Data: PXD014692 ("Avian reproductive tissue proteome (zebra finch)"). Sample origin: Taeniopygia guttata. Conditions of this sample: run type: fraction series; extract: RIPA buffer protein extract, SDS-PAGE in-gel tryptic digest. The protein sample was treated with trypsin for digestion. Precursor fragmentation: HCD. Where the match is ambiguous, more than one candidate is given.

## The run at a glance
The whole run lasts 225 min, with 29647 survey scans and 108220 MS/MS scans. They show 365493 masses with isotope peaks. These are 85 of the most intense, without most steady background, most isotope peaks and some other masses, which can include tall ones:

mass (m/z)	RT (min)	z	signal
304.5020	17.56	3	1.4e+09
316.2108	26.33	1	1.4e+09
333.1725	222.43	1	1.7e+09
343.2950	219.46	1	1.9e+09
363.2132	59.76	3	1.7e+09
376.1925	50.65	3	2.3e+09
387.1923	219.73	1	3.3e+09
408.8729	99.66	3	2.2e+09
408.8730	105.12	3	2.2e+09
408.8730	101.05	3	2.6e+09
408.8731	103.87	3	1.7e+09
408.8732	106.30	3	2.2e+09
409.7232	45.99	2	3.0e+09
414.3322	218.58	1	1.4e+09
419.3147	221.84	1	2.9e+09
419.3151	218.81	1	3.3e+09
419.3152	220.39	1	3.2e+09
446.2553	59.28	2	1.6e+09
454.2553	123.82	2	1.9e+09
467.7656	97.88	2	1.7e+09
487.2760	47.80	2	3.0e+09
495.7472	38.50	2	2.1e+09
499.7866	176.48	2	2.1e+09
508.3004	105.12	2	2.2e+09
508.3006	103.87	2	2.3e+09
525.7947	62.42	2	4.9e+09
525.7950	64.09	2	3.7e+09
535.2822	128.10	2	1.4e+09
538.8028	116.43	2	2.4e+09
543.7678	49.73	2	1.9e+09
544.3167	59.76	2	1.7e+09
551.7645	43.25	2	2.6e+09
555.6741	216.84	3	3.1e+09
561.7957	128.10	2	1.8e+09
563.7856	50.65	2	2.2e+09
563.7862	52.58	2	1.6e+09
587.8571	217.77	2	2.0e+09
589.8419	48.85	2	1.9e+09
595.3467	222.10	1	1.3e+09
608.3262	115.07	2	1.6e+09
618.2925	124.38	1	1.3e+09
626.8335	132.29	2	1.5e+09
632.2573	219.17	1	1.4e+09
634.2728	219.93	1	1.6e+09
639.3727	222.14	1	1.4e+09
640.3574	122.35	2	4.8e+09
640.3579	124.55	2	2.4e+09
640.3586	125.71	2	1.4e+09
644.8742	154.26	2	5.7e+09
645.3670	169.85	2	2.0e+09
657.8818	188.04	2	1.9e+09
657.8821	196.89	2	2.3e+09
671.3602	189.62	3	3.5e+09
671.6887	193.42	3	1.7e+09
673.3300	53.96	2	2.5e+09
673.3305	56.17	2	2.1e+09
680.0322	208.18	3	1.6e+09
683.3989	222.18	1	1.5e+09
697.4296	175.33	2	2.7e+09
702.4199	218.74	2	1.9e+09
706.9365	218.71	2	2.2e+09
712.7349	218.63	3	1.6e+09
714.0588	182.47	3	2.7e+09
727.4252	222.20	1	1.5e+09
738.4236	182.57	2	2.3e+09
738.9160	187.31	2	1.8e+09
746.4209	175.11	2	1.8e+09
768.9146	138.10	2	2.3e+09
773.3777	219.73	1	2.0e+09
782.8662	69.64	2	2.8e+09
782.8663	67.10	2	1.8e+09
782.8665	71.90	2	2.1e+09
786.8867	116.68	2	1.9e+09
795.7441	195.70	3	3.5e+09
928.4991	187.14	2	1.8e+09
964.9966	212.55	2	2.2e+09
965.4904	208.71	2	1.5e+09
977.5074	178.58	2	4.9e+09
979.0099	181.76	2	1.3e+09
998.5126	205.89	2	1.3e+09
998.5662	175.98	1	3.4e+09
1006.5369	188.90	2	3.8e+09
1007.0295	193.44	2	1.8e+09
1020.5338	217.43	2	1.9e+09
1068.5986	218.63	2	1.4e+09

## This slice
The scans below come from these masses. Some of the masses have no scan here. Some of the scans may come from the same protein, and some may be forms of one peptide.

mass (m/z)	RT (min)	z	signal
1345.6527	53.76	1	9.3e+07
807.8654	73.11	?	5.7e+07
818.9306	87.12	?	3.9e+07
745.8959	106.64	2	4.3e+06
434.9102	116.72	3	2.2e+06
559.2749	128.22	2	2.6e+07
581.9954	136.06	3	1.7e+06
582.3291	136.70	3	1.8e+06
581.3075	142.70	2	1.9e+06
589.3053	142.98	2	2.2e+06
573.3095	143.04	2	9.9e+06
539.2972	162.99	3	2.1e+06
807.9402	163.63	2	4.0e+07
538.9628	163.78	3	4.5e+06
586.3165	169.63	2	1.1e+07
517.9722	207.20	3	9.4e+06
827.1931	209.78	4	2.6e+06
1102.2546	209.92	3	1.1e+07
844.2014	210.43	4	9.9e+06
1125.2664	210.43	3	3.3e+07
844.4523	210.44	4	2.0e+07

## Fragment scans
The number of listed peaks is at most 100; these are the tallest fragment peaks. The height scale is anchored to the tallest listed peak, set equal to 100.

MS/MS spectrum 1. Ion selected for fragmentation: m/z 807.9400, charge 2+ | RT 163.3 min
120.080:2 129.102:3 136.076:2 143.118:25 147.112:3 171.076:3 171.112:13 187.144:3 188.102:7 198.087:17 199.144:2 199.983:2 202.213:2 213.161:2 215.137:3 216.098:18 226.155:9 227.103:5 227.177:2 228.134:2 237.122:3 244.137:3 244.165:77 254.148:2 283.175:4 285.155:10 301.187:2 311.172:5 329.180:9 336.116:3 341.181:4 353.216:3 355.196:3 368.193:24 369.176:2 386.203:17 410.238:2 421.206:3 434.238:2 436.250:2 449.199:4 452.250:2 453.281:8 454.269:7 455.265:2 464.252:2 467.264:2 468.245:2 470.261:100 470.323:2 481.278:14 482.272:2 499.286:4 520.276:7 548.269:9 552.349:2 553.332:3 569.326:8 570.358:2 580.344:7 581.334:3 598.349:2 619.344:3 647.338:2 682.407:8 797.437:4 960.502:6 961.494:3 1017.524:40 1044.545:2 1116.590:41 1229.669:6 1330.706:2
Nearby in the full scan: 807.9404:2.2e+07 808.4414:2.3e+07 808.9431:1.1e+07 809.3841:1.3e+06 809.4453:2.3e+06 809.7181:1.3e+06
Annotation:
ion	m/z
y1	147.112
y2	244.165
y4	470.261
y5	569.326
y6	682.407
y7	797.437
y8	960.502
y9	1017.524
y10	1116.590
y11	1229.669
y12	1330.706
b2	171.112
b3	285.155
b4	386.203
b5	499.286
b6	598.349
y1-18	129.102
y2-18	226.155
y3-18	355.196
y4-18	452.250
b4-18	368.193
b4-17	369.176
b5-18	481.278
b6-18	580.344
b6-17	581.334
a2	143.118
a6	570.358
internal TL-28	187.144
internal NT-28	188.102
internal NT-18	198.087
internal LV	213.161
internal TL	215.137
internal NT	216.098
internal PE	227.103
internal IN	228.134
internal INT-18	311.172
internal INT	329.180
internal GYD	336.116
internal GYDL	449.199
immonium Y	136.076
First choice: GINTLVGYDLVPEPK
Probability correct: 99%
Protein: Cytochrome c oxidase subunit 5A, mitochondrial (LOC100218354, B5G047)

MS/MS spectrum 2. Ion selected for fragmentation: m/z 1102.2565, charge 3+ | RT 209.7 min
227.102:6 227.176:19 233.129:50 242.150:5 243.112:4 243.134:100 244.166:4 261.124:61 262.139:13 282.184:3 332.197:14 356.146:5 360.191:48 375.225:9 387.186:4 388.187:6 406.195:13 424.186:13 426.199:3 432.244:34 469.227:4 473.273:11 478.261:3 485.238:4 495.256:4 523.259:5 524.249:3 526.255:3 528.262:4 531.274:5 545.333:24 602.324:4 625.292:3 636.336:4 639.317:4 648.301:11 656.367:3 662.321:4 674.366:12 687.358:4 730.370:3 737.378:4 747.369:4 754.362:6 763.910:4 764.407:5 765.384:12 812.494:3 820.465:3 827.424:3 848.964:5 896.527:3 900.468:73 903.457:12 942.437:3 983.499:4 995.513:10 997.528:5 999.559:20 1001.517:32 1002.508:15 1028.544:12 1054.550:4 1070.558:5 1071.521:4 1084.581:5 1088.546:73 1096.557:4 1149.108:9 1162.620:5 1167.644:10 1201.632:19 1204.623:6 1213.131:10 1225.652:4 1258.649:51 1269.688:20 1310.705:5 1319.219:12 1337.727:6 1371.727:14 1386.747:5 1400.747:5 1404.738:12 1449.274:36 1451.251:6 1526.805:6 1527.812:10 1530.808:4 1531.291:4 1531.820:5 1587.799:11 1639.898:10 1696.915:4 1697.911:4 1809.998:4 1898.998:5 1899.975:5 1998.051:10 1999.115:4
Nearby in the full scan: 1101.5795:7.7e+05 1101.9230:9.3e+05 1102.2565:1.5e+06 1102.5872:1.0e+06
Annotation:
ion	m/z
y2	262.139
y3	375.225
y4	432.244
y5	545.333
y6	674.366
y8	900.468
y9	1001.517
y10	1088.546
y11	1201.632
y12	1258.649
y13	1371.727
y15	1587.799
y18	1898.998
y20^2	1084.581
y21^2	1149.108
y22^2	1213.131
y23^2	1269.688
y24^2	1319.219
y25^2	1400.747
y26^2	1449.274
y27^2	1530.808
b2	243.134
b3	406.195
b6	765.384
b11	1404.738
y6-18	656.367
y9-18	983.499
y10-17	1071.521
y22-17^2	1204.623
y24-17^2	1310.705
b3-18	388.187
b4-18	485.238
b5-18	648.301
b6-18	747.369
b11-18	1386.747
b14-18	1697.911
internal PE	227.102
internal YP-28	233.129
internal IQ	242.150
internal YP	261.124
internal PEE	356.146
internal PYV	360.191
internal SELG	387.186
internal YPY	424.186
internal PEEL	469.227
internal PYVI	473.273
internal PTLSE	528.262
internal PYVIQE	730.370
First choice: EIYPYVIQELRPTLSELGISTPEELGLDK selected as M+2
Probability correct: 99%
Protein: Cytochrome c oxidase subunit 5A, mitochondrial (LOC100218354, B5G047)

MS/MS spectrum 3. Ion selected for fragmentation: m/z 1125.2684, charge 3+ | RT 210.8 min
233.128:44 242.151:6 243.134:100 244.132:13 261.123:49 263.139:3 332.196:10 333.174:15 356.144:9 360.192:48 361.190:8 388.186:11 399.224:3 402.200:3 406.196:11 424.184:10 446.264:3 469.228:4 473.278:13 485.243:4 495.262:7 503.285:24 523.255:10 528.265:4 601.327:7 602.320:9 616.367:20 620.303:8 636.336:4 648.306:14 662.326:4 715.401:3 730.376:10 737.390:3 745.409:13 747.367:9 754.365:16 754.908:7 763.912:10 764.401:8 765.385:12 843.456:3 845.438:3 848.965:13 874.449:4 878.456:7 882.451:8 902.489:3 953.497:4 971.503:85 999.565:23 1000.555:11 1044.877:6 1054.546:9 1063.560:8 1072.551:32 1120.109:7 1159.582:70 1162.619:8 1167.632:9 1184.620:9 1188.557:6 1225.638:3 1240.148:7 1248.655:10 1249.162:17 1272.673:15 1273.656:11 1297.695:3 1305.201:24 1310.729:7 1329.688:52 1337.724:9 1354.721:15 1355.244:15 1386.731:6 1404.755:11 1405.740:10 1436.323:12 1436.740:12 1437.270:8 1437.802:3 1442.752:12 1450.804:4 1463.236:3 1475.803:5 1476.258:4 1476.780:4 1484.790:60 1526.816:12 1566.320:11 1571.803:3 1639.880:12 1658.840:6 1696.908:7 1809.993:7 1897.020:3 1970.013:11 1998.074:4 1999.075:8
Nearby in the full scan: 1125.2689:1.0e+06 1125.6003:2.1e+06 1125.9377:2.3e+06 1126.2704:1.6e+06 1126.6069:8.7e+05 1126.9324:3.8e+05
Annotation:
ion	m/z
y3	333.174
y4	446.264
y5	503.285
y6	616.367
y7	745.409
y8	874.449
y9	971.503
y10	1072.551
y11	1159.582
y12	1272.673
y13	1329.688
y14	1442.752
y15	1571.803
y16	1658.840
y19	1970.013
y20^2	1063.560
y21^2	1120.109
y22^2	1184.620
y24^2	1305.201
y25^2	1354.721
y27^2	1484.790
y28^2	1566.320
b2	243.134
b3	406.196
b6	765.385
b7	878.456
b10	1248.655
b11	1404.755
y9-18	953.497
y10-18	1054.546
y10-17^2	528.265
y23-17^2	1240.148
y27-18^2	1475.803
y27-17^2	1476.258
b3-18	388.186
b4-18	485.243
b5-18	648.306
b6-18	747.367
b11-18	1386.731
internal YP-28	233.128
internal IQ	242.151
internal YP	261.123
internal YV	263.139
internal PEE	356.144
internal PYV	360.192
internal PTLS	399.224
internal YPY	424.184
internal PEEL	469.228
internal PYVI	473.278
internal YPYV	523.255
internal PYVIQE	730.376
First choice: EIYPYVIQELRPTLSELGISTPEELGLDKA
Probability correct: 99%
Protein: Cytochrome c oxidase subunit 5A, mitochondrial (LOC100218354, B5G047)

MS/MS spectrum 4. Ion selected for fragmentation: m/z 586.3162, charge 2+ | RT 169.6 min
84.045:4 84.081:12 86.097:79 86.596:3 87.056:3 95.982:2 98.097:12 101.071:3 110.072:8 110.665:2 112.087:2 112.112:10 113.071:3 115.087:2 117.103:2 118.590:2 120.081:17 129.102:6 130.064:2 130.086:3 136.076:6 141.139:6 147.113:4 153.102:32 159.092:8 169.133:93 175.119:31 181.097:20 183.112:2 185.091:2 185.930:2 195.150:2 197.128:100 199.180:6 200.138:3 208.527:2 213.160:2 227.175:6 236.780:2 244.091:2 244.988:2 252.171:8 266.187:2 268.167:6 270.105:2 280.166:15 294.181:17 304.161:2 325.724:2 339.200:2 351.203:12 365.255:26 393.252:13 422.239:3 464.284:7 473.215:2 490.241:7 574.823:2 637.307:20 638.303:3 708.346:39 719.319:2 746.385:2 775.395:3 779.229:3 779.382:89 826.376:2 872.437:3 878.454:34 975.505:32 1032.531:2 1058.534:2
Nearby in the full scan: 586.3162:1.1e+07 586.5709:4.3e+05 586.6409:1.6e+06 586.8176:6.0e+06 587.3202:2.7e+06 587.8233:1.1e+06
Annotation:
ion	m/z
y1	175.119
y2	304.161
y3	490.241
y4	637.307
y5	708.346
y6	779.382
y7	878.454
y8	975.505
y9	1032.531
b2	197.128
b3	294.181
b4	393.252
b5	464.284
y3-17	473.215
a1	112.112
a2	169.133
a3	266.187
a4	365.255
internal PVA	268.167
internal PVAA	339.200
immonium E-18	84.045
immonium L/I	86.097
immonium R-17	112.087
immonium F	120.081
immonium W	159.092
First choice: [+26.0157]-LGPVAAFWER
Probability correct: 90%
Protein: NADH dehydrogenase [ubiquinone] 1 beta subcomplex subunit 6 (NDUFB6, A0A674HUM4)

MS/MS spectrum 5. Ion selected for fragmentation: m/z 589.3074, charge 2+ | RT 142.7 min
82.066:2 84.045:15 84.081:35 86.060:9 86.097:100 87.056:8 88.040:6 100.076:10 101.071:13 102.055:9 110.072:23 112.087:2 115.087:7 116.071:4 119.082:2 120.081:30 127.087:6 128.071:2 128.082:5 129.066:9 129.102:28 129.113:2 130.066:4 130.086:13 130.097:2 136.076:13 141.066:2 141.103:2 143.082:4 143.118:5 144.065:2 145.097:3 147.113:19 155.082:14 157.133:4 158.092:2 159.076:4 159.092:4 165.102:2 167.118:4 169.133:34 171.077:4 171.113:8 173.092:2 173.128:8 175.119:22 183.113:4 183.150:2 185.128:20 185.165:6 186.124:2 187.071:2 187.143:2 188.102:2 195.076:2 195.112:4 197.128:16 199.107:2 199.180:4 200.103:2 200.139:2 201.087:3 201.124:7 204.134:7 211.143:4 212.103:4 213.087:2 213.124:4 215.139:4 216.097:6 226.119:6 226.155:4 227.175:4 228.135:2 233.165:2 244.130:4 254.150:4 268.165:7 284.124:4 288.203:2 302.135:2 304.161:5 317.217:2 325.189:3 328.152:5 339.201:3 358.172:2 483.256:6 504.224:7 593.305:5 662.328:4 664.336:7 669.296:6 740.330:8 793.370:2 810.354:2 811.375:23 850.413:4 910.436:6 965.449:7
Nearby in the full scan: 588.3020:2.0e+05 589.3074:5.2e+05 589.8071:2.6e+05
Annotation:
ion	m/z
y1	175.119
y2	304.161
y4	669.296
y5	740.330
y6	811.375
y7	910.436
b2	171.113
b3	268.165
y1-17	158.092
y3-18	504.224
y6-18	793.370
a2	143.118
internal GPV	254.150
internal GPVA	325.189
internal PVAA	339.201
immonium E-18	84.045
immonium L/I	86.097
immonium E	102.055
immonium R-17	112.087
immonium F	120.081
immonium R	129.113
immonium W	159.092
First choice: LGPVAAFW[+31.9898]ER
Probability correct: 90%
Protein: NADH dehydrogenase [ubiquinone] 1 beta subcomplex subunit 6 (NDUFB6, A0A674HUM4)

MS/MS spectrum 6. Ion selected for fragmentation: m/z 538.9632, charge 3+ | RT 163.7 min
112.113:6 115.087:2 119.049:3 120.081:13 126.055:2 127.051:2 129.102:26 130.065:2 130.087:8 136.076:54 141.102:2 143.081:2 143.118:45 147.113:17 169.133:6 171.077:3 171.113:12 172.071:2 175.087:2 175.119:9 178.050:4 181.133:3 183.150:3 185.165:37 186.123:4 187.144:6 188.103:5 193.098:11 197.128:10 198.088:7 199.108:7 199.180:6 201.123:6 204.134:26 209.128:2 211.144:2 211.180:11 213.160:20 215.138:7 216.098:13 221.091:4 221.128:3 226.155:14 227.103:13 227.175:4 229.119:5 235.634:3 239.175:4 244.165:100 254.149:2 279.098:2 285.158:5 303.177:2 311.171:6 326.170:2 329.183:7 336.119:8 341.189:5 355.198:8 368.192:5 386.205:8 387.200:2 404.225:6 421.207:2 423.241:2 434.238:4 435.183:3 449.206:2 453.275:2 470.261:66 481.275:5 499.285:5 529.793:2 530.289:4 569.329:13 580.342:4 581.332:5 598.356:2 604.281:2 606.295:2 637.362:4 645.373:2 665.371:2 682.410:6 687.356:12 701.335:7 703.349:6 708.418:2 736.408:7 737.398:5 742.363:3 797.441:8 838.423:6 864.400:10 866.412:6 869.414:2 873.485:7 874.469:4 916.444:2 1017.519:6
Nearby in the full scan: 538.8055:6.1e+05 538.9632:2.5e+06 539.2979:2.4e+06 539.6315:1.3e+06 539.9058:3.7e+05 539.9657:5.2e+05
Same neutral mass as scan 1, in a different charge state and at about the same time. Shared peaks include that scan's b6, y1, y2, y4, y5, y6, y7 and y9.
Annotation:
ion	m/z
y1	147.113
y2	244.165
y4	470.261
y4^2	235.634
y5	569.329
y6	682.410
y7	797.441
y9	1017.519
b2	171.113
b3	285.158
b4	386.205
b5	499.285
b6	598.356
y1-18	129.102
y1-17	130.087
y2-18	226.155
y3-18	355.198
b4-18	368.192
b5-18	481.275
b6-18	580.342
b6-17	581.332
b7-18	637.362
b9-17	916.444
a2	143.118
internal VP-28	169.133
internal LV-28	185.165
internal TL-28	187.144
internal NT-28	188.103
internal GY-28	193.098
internal VP	197.128
internal NT-18	198.088
internal PE-28	199.108
internal DL-28	201.123
internal LV	213.160
internal TL	215.138
internal NT	216.098
internal GY	221.091
internal PE	227.103
internal DL	229.119
internal YD	279.098
internal INT-18	311.171
internal VPE	326.170
internal INT	329.183
internal GYD	336.119
internal GYDL	449.206
immonium Y	136.076
First choice: GINTLVGYDLVPEPK
Probability correct: 99%
Protein: Cytochrome c oxidase subunit 5A, mitochondrial (LOC100218354, B5G047)

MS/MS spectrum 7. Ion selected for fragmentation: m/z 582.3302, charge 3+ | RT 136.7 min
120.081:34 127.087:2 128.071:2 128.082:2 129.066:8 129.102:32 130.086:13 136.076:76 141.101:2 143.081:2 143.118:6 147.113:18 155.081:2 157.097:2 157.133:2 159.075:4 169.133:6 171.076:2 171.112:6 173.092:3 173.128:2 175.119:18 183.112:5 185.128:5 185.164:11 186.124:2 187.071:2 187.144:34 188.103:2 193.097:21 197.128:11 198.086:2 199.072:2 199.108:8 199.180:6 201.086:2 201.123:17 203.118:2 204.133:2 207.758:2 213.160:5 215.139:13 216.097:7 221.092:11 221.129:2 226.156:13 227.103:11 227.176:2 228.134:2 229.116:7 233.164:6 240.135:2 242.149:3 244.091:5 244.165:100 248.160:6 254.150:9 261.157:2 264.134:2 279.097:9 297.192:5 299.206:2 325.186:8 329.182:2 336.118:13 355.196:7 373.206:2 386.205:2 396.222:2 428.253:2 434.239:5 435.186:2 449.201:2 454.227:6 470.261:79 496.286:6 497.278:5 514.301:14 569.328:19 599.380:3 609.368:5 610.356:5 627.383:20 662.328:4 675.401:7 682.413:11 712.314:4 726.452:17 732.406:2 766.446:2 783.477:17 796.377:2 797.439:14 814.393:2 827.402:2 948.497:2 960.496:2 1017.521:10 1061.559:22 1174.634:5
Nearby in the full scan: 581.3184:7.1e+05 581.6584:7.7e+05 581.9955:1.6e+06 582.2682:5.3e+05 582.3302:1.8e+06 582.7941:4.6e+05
Annotation:
ion	m/z
y1	147.113
y2	244.165
y3	373.206
y4	470.261
y5	569.328
y6	682.413
y7	797.439
y8	960.496
y9	1017.521
b2	186.124
b3	299.206
b5	514.301
b6	627.383
b7	726.452
b8	783.477
b10	1061.559
b11	1174.634
y1-18	129.102
y1-17	130.086
y2-18	226.156
y3-18	355.196
b3-18^2	141.101
b4-17	396.222
b5-18	496.286
b5-17	497.278
b6-18	609.368
b6-17	610.356
b8-17	766.446
internal GI-28	143.118
internal VG	157.097
internal VP-28	169.133
internal GI	171.112
internal LV-28	185.164
internal TL-28	187.144
internal NT-28	188.103
internal GY-28	193.097
internal VP	197.128
internal NT-18	198.086
internal PE-28	199.108
internal DL-28	201.123
internal LV	213.160
internal TL	215.139
internal NT	216.097
internal GY	221.092
internal PE	227.103
internal IN	228.134
internal DL	229.116
internal YD	279.097
internal INT	329.182
internal GYD	336.118
internal GINT	386.205
internal NTLV	428.253
internal VGYD	435.186
internal GYDL	449.201
immonium Y	136.076
First choice: KGINTLVGYDLVPEPK selected as M+2
Probability correct: 99%
Protein: Cytochrome c oxidase subunit 5A, mitochondrial (LOC100218354, B5G047)

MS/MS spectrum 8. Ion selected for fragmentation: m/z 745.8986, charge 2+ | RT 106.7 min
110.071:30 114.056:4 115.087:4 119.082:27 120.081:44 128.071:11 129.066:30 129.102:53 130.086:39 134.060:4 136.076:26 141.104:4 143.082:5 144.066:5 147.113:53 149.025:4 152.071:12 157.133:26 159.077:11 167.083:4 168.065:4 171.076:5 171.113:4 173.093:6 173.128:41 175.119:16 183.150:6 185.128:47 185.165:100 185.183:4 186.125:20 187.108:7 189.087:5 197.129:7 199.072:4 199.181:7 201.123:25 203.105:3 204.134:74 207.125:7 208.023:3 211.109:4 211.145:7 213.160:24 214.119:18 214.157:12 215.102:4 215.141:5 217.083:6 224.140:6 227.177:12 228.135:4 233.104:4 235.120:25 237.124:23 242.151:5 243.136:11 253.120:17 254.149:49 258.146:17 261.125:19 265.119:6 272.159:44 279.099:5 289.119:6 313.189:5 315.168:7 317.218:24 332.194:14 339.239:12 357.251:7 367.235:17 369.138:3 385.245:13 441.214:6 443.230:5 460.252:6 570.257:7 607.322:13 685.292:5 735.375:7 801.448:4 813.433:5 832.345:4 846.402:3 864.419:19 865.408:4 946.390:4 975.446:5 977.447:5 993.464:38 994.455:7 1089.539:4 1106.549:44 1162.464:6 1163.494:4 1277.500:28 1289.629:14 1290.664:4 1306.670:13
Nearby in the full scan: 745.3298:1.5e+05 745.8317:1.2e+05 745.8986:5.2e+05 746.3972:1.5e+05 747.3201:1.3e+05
Annotation:
ion	m/z
y1	147.113
y2	204.134
y3	332.194
y4	460.252
y5	607.322
y6	735.375
y7	864.419
y8	993.464
y9	1106.549
y11	1306.670
b2	185.128
b3	272.159
b4	385.245
y1-18	129.102
y1-17	130.086
y2-18	186.125
y2-17	187.108
y3-17	315.168
y4-17	443.230
y7-18	846.402
y8-18	975.446
y11-17	1289.629
b3-18	254.149
b4-18	367.235
a2	157.133
a4	357.251
internal AS	159.077
internal SI-28	173.128
internal IL-28	199.181
internal SI	201.123
internal LE-28	215.141
internal IL	227.177
internal LE	243.136
immonium F	120.081
First choice: IASILEEQFQQGK
Probability correct: 99%
Protein: 40S ribosomal protein S8 (RPS8, A0A674GAD0)

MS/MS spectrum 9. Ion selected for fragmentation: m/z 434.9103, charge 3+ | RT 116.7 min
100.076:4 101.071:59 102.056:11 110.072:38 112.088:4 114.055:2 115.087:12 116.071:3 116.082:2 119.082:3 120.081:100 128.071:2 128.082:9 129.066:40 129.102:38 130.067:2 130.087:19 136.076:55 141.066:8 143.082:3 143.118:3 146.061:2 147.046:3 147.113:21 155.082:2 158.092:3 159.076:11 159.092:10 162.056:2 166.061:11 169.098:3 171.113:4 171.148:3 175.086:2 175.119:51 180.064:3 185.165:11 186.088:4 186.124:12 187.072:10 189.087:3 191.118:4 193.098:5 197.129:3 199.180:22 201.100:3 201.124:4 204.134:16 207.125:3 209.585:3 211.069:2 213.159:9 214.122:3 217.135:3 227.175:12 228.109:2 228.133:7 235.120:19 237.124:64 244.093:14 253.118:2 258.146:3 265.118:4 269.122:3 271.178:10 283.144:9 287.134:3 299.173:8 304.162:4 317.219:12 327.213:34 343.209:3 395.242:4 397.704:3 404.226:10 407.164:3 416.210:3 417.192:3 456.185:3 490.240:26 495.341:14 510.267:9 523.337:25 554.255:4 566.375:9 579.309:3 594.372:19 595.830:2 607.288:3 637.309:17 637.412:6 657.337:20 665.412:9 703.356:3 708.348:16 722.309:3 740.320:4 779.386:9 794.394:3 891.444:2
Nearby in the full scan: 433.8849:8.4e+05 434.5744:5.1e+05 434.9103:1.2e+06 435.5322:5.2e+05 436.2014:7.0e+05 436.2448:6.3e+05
Annotation:
ion	m/z
y1	175.119
y2	304.162
y3	490.240
y4	637.309
y5	708.348
y6	779.386
b3	327.213
b5	523.337
b6	594.372
b7	665.412
y1-17	158.092
y2-17	287.134
a5	495.341
a6	566.375
a7	637.412
immonium E	102.056
immonium R-17	112.088
immonium F	120.081
immonium W	159.092
First choice: RLGPVAAFWER selected as M+1
Probability correct: 99%
Protein: NADH dehydrogenase [ubiquinone] 1 beta subcomplex subunit 6 (NDUFB6, A0A674HUM4)

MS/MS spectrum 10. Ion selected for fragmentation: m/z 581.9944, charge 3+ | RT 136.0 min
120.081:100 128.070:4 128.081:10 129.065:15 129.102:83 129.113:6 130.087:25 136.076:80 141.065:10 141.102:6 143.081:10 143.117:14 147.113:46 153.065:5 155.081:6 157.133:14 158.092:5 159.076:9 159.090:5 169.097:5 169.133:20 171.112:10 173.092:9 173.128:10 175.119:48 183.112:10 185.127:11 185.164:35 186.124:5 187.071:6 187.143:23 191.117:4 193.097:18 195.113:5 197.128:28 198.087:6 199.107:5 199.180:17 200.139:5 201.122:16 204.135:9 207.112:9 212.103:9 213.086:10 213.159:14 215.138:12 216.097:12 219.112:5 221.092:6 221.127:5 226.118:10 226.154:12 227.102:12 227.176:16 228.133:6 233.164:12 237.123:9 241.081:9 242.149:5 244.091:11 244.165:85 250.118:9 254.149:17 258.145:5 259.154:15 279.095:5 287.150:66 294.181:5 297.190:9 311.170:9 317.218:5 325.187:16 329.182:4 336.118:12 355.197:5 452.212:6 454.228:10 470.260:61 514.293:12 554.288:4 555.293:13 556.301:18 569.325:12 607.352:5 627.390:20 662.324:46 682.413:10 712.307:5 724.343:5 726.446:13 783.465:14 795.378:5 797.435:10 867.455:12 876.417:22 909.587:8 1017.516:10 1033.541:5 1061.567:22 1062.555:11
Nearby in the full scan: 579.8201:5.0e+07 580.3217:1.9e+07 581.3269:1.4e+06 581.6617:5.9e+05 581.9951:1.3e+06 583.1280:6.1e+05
Annotation:
ion	m/z
y1	147.113
y2	244.165
y4	470.260
y5	569.325
y6	682.413
y7	797.435
y9	1017.516
b2	186.124
b5	514.293
b6	627.390
b7	726.446
b8	783.465
b10	1061.567
y1-18	129.102
y1-17	130.087
y2-18	226.154
y3-18	355.197
b2-17	169.097
b3-18^2	141.102
internal INT-18	311.170
internal INT	329.182
internal GYD	336.118
immonium Y	136.076
First choice: KGINTLVGYDLVPEPK selected as M+1
Probability correct: 99%
Protein: Cytochrome c oxidase subunit 5A, mitochondrial (LOC100218354, B5G047)

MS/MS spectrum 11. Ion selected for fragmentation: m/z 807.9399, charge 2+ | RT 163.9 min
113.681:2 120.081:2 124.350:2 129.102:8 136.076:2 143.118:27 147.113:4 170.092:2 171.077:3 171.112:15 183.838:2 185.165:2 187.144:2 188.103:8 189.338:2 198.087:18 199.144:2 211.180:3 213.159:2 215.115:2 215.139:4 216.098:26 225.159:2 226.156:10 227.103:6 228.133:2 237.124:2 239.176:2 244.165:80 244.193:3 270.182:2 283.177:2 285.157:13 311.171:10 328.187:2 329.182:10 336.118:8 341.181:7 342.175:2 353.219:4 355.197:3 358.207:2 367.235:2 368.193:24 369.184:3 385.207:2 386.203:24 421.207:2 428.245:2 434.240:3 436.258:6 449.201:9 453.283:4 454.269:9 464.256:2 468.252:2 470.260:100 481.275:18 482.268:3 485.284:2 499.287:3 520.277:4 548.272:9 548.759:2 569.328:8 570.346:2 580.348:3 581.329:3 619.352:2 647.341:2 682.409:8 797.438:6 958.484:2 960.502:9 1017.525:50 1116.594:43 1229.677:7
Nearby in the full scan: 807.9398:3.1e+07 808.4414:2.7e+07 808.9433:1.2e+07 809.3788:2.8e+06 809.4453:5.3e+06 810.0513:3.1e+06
The same precursor as scan 1. Shared peaks include scan 1's y4, y5, y6, y7, y8, y9, y10 and y11.
Annotation:
ion	m/z
y1	147.113
y2	244.165
y4	470.260
y5	569.328
y6	682.409
y7	797.438
y8	960.502
y9	1017.525
y10	1116.594
y11	1229.677
b2	171.112
b3	285.157
b4	386.203
b5	499.287
y1-18	129.102
y2-18	226.156
y3-18	355.197
b4-18	368.193
b5-18	481.275
b6-18	580.348
b6-17	581.329
a2	143.118
a4	358.207
internal LV-28	185.165
internal TL-28	187.144
internal NT-28	188.103
internal NT-18	198.087
internal LV	213.159
internal TL	215.139
internal NT	216.098
internal PE	227.103
internal IN	228.133
internal LVG	270.182
internal INT-18	311.171
internal DLV	328.187
internal INT	329.182
internal GYD	336.118
internal GYDL	449.201
immonium Y	136.076
First choice: GINTLVGYDLVPEPK
Probability correct: 99%
Protein: Cytochrome c oxidase subunit 5A, mitochondrial (LOC100218354, B5G047)

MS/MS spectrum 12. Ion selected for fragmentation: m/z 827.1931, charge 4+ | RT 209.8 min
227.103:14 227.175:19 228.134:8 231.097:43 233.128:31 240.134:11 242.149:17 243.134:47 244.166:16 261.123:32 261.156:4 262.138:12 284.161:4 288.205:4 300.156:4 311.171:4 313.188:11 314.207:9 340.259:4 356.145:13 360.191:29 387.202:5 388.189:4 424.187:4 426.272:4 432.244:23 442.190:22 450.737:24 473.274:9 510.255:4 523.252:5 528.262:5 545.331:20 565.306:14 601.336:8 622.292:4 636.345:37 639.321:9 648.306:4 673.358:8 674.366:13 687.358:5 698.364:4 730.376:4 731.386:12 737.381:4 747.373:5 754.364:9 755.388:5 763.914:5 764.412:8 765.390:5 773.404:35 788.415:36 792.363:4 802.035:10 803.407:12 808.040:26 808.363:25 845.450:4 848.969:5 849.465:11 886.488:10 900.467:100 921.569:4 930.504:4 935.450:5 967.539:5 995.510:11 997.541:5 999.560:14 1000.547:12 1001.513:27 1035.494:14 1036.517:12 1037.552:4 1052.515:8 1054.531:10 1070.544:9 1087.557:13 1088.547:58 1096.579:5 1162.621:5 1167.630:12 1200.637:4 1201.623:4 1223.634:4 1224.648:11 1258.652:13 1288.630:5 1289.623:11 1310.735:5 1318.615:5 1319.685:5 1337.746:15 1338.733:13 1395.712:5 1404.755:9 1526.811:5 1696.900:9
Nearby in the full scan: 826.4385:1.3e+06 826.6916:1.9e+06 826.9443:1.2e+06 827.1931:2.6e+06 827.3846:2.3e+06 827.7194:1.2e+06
Annotation:
ion	m/z
y2	262.138
y4	432.244
y5	545.331
y6	674.366
y7	803.407
y8	900.467
y8^2	450.737
y9	1001.513
y10	1088.547
y11	1201.623
y12	1258.652
b2	243.134
b6	765.390
b11	1404.755
y10-18	1070.544
b3-18	388.189
b5-18	648.306
b6-18	747.373
b14-18^2	849.465
a6	737.381
internal ELG	300.156
internal PEE	356.145
internal PYV	360.191
internal YPY	424.187
internal PYVI	473.274
internal YPYV	523.252
internal PTLSE	528.262
internal PYVIQ	601.336
internal PYVIQE	730.376
internal PYVIQE 13C	731.386
First choice: EIYPYVIQELRPTLSELGISTPEELGLDK selected as M+3
Probability correct: 90%
Protein: Cytochrome c oxidase subunit 5A, mitochondrial (LOC100218354, B5G047)

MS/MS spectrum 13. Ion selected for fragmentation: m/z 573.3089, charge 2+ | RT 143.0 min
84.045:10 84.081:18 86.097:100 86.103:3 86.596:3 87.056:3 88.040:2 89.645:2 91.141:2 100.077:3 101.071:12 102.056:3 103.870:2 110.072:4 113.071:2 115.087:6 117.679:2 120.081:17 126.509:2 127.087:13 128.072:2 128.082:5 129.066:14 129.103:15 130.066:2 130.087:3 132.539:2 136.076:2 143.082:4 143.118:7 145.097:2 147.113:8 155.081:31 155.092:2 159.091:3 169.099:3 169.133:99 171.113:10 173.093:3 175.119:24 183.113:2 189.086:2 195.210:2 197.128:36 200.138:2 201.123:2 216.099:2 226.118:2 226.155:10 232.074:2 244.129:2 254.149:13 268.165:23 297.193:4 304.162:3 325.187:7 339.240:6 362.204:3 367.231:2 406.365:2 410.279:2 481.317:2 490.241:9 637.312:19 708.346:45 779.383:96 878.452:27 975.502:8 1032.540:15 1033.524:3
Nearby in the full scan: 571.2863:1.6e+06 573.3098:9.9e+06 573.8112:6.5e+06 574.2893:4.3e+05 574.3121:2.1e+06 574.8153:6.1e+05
Relative to scan 4, this peptide measures about 26.01 Da lighter. Shared peaks include scan 4's y1, y2, y3, y4, y5, y6, y7 and y8. Shifted by that mass: scan 4's b2 to 171.113, b3 to 268.165, b4 to 367.231.
Annotation:
ion	m/z
y1	175.119
y2	304.162
y3	490.241
y4	637.312
y5	708.346
y6	779.383
y7	878.452
y8	975.502
b2	171.113
b3	268.165
b4	367.231
a2	143.118
a4	339.240
internal AA-28	115.087
internal GP-28	127.087
internal AA	143.082
internal GP	155.081
internal PV-28	169.133
internal PV	197.128
internal GPV	254.149
internal GPVA	325.187
immonium E-18	84.045
immonium L/I	86.097
immonium E	102.056
immonium F	120.081
immonium W	159.091
First choice: LGPVAAFWER
Probability correct: 99%
Protein: NADH dehydrogenase [ubiquinone] 1 beta subcomplex subunit 6 (NDUFB6, A0A674HUM4)

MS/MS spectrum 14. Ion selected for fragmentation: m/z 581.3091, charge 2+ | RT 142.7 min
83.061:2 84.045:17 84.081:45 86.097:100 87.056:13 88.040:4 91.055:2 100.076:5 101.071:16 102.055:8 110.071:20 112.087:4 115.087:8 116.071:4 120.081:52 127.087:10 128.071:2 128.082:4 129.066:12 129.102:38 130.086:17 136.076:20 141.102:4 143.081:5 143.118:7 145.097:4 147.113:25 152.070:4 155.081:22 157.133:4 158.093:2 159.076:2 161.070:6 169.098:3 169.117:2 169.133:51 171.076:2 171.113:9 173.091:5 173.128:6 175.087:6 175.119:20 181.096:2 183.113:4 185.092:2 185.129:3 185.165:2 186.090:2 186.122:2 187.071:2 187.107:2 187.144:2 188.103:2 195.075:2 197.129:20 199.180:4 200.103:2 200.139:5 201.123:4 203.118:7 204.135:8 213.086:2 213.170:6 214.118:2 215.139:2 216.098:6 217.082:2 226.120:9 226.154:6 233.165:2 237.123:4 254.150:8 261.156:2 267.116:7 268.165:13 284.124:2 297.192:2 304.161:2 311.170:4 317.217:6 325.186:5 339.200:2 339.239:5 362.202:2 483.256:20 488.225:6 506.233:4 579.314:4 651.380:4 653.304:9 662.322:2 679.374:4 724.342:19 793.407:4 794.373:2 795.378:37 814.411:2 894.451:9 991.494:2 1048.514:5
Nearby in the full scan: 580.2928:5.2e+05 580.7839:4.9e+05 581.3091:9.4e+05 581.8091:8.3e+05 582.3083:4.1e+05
Against scan 13, the neutral mass is about 16.00 Da heavier. Recurring here: scan 13's b2, b3, y1 and y2. Moved by the same mass: scan 13's y3 to 506.233, y4 to 653.304, y5 to 724.342, y6 to 795.378, y7 to 894.451.
Annotation:
ion	m/z
y1	175.119
y2	304.161
y3	506.233
y4	653.304
y5	724.342
y6	795.378
y7	894.451
y8	991.494
y9	1048.514
b2	171.113
b3	268.165
y1-17	158.093
y3-18	488.225
a2	143.118
internal GPV	254.150
internal GPVA	325.186
internal PVAA	339.200
immonium E-18	84.045
immonium L/I	86.097
immonium E	102.055
immonium R-17	112.087
immonium F	120.081
First choice: LGPVAAFW[+15.9949]ER
Probability correct: 90%
Protein: NADH dehydrogenase [ubiquinone] 1 beta subcomplex subunit 6 (NDUFB6, A0A674HUM4)

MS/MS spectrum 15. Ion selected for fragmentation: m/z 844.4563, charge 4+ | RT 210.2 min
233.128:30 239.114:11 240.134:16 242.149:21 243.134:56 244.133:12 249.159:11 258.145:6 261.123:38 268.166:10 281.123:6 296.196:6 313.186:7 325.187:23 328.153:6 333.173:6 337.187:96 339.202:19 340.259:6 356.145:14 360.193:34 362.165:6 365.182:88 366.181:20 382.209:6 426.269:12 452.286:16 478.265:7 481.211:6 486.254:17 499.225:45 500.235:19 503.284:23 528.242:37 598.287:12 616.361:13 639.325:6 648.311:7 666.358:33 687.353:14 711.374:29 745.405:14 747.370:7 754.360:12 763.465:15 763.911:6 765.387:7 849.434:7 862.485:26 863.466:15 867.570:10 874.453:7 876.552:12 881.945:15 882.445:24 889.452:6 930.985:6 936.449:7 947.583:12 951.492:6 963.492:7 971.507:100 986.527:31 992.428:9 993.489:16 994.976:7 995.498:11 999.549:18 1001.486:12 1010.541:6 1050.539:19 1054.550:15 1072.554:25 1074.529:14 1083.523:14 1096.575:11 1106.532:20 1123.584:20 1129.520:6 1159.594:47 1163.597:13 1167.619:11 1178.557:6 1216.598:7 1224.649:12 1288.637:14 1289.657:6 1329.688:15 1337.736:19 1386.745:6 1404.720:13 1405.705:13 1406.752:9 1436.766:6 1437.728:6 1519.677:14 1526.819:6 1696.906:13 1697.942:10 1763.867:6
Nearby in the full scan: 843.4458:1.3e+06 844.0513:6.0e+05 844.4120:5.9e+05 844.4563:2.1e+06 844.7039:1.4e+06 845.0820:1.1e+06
Annotation:
ion	m/z
y3	333.173
y5	503.284
y6	616.361
y7	745.405
y8	874.453
y9	971.507
y9^2	486.254
y10	1072.554
y11	1159.594
y13	1329.688
b2	243.134
b6	765.387
y10-18	1054.550
b5-18	648.311
b6-18	747.370
b11-18	1386.745
b14-18	1697.942
internal GIS-18	240.134
internal GIS	258.145
internal TPE	328.153
internal PEE	356.145
internal PYV	360.193
First choice: EIYPYVIQELRPTLSELGISTPEELGLDKA selected as M+1
Probability correct: 90%
Protein: Cytochrome c oxidase subunit 5A, mitochondrial (LOC100218354, B5G047)

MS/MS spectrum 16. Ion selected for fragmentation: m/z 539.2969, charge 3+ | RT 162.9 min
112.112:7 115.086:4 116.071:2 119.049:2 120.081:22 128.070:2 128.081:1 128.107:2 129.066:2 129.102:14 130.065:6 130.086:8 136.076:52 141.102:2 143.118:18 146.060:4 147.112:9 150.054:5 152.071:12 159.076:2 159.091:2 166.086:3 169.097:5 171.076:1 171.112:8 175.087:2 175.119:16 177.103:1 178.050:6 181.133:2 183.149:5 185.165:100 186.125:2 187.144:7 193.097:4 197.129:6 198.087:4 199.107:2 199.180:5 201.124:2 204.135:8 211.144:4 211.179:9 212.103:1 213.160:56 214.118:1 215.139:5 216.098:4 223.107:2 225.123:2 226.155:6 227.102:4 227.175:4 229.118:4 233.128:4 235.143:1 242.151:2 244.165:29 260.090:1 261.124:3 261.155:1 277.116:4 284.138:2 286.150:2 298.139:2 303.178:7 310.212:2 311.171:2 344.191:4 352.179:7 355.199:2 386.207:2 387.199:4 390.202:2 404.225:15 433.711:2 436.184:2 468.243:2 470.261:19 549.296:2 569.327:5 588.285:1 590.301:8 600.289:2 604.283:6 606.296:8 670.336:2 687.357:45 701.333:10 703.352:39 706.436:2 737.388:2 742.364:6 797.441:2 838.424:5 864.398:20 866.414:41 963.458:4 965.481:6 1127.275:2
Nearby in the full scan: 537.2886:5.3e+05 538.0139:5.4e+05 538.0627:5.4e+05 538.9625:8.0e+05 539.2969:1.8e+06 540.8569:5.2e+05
Annotation:
ion	m/z
y1	147.112
y2	244.165
y4	470.261
y5	569.327
y7	797.441
b2	171.112
b4	386.207
y1-18	129.102
y1-17	130.086
y2-18	226.155
y3-18	355.199
a2	143.118
immonium Y	136.076
First choice: GINTLVGYDLVPEPK selected as M+1
Probability correct: 80%
Protein: Cytochrome c oxidase subunit 5A, mitochondrial (LOC100218354, B5G047), if the peptide is right

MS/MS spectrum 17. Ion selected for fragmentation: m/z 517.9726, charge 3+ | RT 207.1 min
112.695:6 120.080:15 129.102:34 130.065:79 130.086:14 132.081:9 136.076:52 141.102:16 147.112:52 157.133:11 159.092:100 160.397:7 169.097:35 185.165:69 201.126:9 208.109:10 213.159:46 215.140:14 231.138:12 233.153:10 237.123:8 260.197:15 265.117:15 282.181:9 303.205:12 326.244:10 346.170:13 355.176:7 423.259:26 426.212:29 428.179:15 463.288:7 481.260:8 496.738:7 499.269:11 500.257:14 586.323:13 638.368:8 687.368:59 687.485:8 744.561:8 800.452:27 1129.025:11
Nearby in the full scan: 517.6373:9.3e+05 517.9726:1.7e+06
Annotation:
ion	m/z
y1	147.112
y2	260.197
y3	423.259
y4	586.323
y5	687.368
y6	800.452
b2	213.159
b3	326.244
y1-18	129.102
y1-17	130.086
a2	185.165
internal PA-28	141.102
internal PA	169.097
internal IT	215.140
internal TY-28	237.123
internal TY	265.117
internal LPA	282.181
internal PAW	355.176
internal PAWA	426.212
internal TYY	428.179
immonium Y	136.076
immonium W	159.092
First choice: VLLPAWAITYYLK selected as M+1
Probability correct: 99%
Protein: NADH dehydrogenase [ubiquinone] 1 beta subcomplex subunit 6 (NDUFB6, A0A674HUM4)

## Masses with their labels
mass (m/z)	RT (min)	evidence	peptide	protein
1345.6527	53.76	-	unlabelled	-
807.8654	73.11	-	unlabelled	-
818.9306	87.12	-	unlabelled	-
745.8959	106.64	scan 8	IASILEEQFQQGK	RPS8
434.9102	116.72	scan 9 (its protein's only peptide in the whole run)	RLGPVAAFWER selected as M+1	NDUFB6 (rests on one peptide)
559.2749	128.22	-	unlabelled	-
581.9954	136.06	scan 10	KGINTLVGYDLVPEPK selected as M+1	Cytochrome c oxidase subunit 5A, mitochondrial (B5G047)
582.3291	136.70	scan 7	KGINTLVGYDLVPEPK selected as M+2	Cytochrome c oxidase subunit 5A, mitochondrial (B5G047)
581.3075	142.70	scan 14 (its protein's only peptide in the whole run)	LGPVAAFW[+15.9949]ER	NDUFB6 (rests on one peptide)
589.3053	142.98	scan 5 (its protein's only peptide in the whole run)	LGPVAAFW[+31.9898]ER	NDUFB6 (rests on one peptide)
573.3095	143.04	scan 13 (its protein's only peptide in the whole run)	LGPVAAFWER	NDUFB6 (rests on one peptide)
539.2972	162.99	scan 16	GINTLVGYDLVPEPK selected as M+1 (uncertain)	Cytochrome c oxidase subunit 5A, mitochondrial (B5G047), if the peptide is right
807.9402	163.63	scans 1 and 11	GINTLVGYDLVPEPK	Cytochrome c oxidase subunit 5A, mitochondrial (B5G047)
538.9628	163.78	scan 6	GINTLVGYDLVPEPK	Cytochrome c oxidase subunit 5A, mitochondrial (B5G047)
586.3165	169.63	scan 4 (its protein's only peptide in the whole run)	[+26.0157]-LGPVAAFWER	NDUFB6 (rests on one peptide)
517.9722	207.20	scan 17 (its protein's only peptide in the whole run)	VLLPAWAITYYLK selected as M+1	NDUFB6 (rests on one peptide)
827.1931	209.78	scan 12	EIYPYVIQELRPTLSELGISTPEELGLDK selected as M+3	Cytochrome c oxidase subunit 5A, mitochondrial (B5G047)
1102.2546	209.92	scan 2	EIYPYVIQELRPTLSELGISTPEELGLDK selected as M+2	Cytochrome c oxidase subunit 5A, mitochondrial (B5G047)
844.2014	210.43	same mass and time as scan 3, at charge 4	EIYPYVIQELRPTLSELGISTPEELGLDKA	Cytochrome c oxidase subunit 5A, mitochondrial (B5G047)
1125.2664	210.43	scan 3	EIYPYVIQELRPTLSELGISTPEELGLDKA	Cytochrome c oxidase subunit 5A, mitochondrial (B5G047)
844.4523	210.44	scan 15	EIYPYVIQELRPTLSELGISTPEELGLDKA selected as M+1	Cytochrome c oxidase subunit 5A, mitochondrial (B5G047)

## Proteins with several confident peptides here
- Scans 1, 2, 3, 6, 7, 10, 11, 12 and 15: 4 peptides of Cytochrome c oxidase subunit 5A, mitochondrial (LOC100218354, B5G047). These scans cover residues 67-82 and 116-145 of its 145 residues. Scan 16 may belong here too.
- Scans 4, 5, 9, 13, 14 and 17: 3 peptides of NADH dehydrogenase [ubiquinone] 1 beta subcomplex subunit 6 (NDUFB6, A0A674HUM4). These scans cover residues 165-175 and 201-213 of its 254 residues.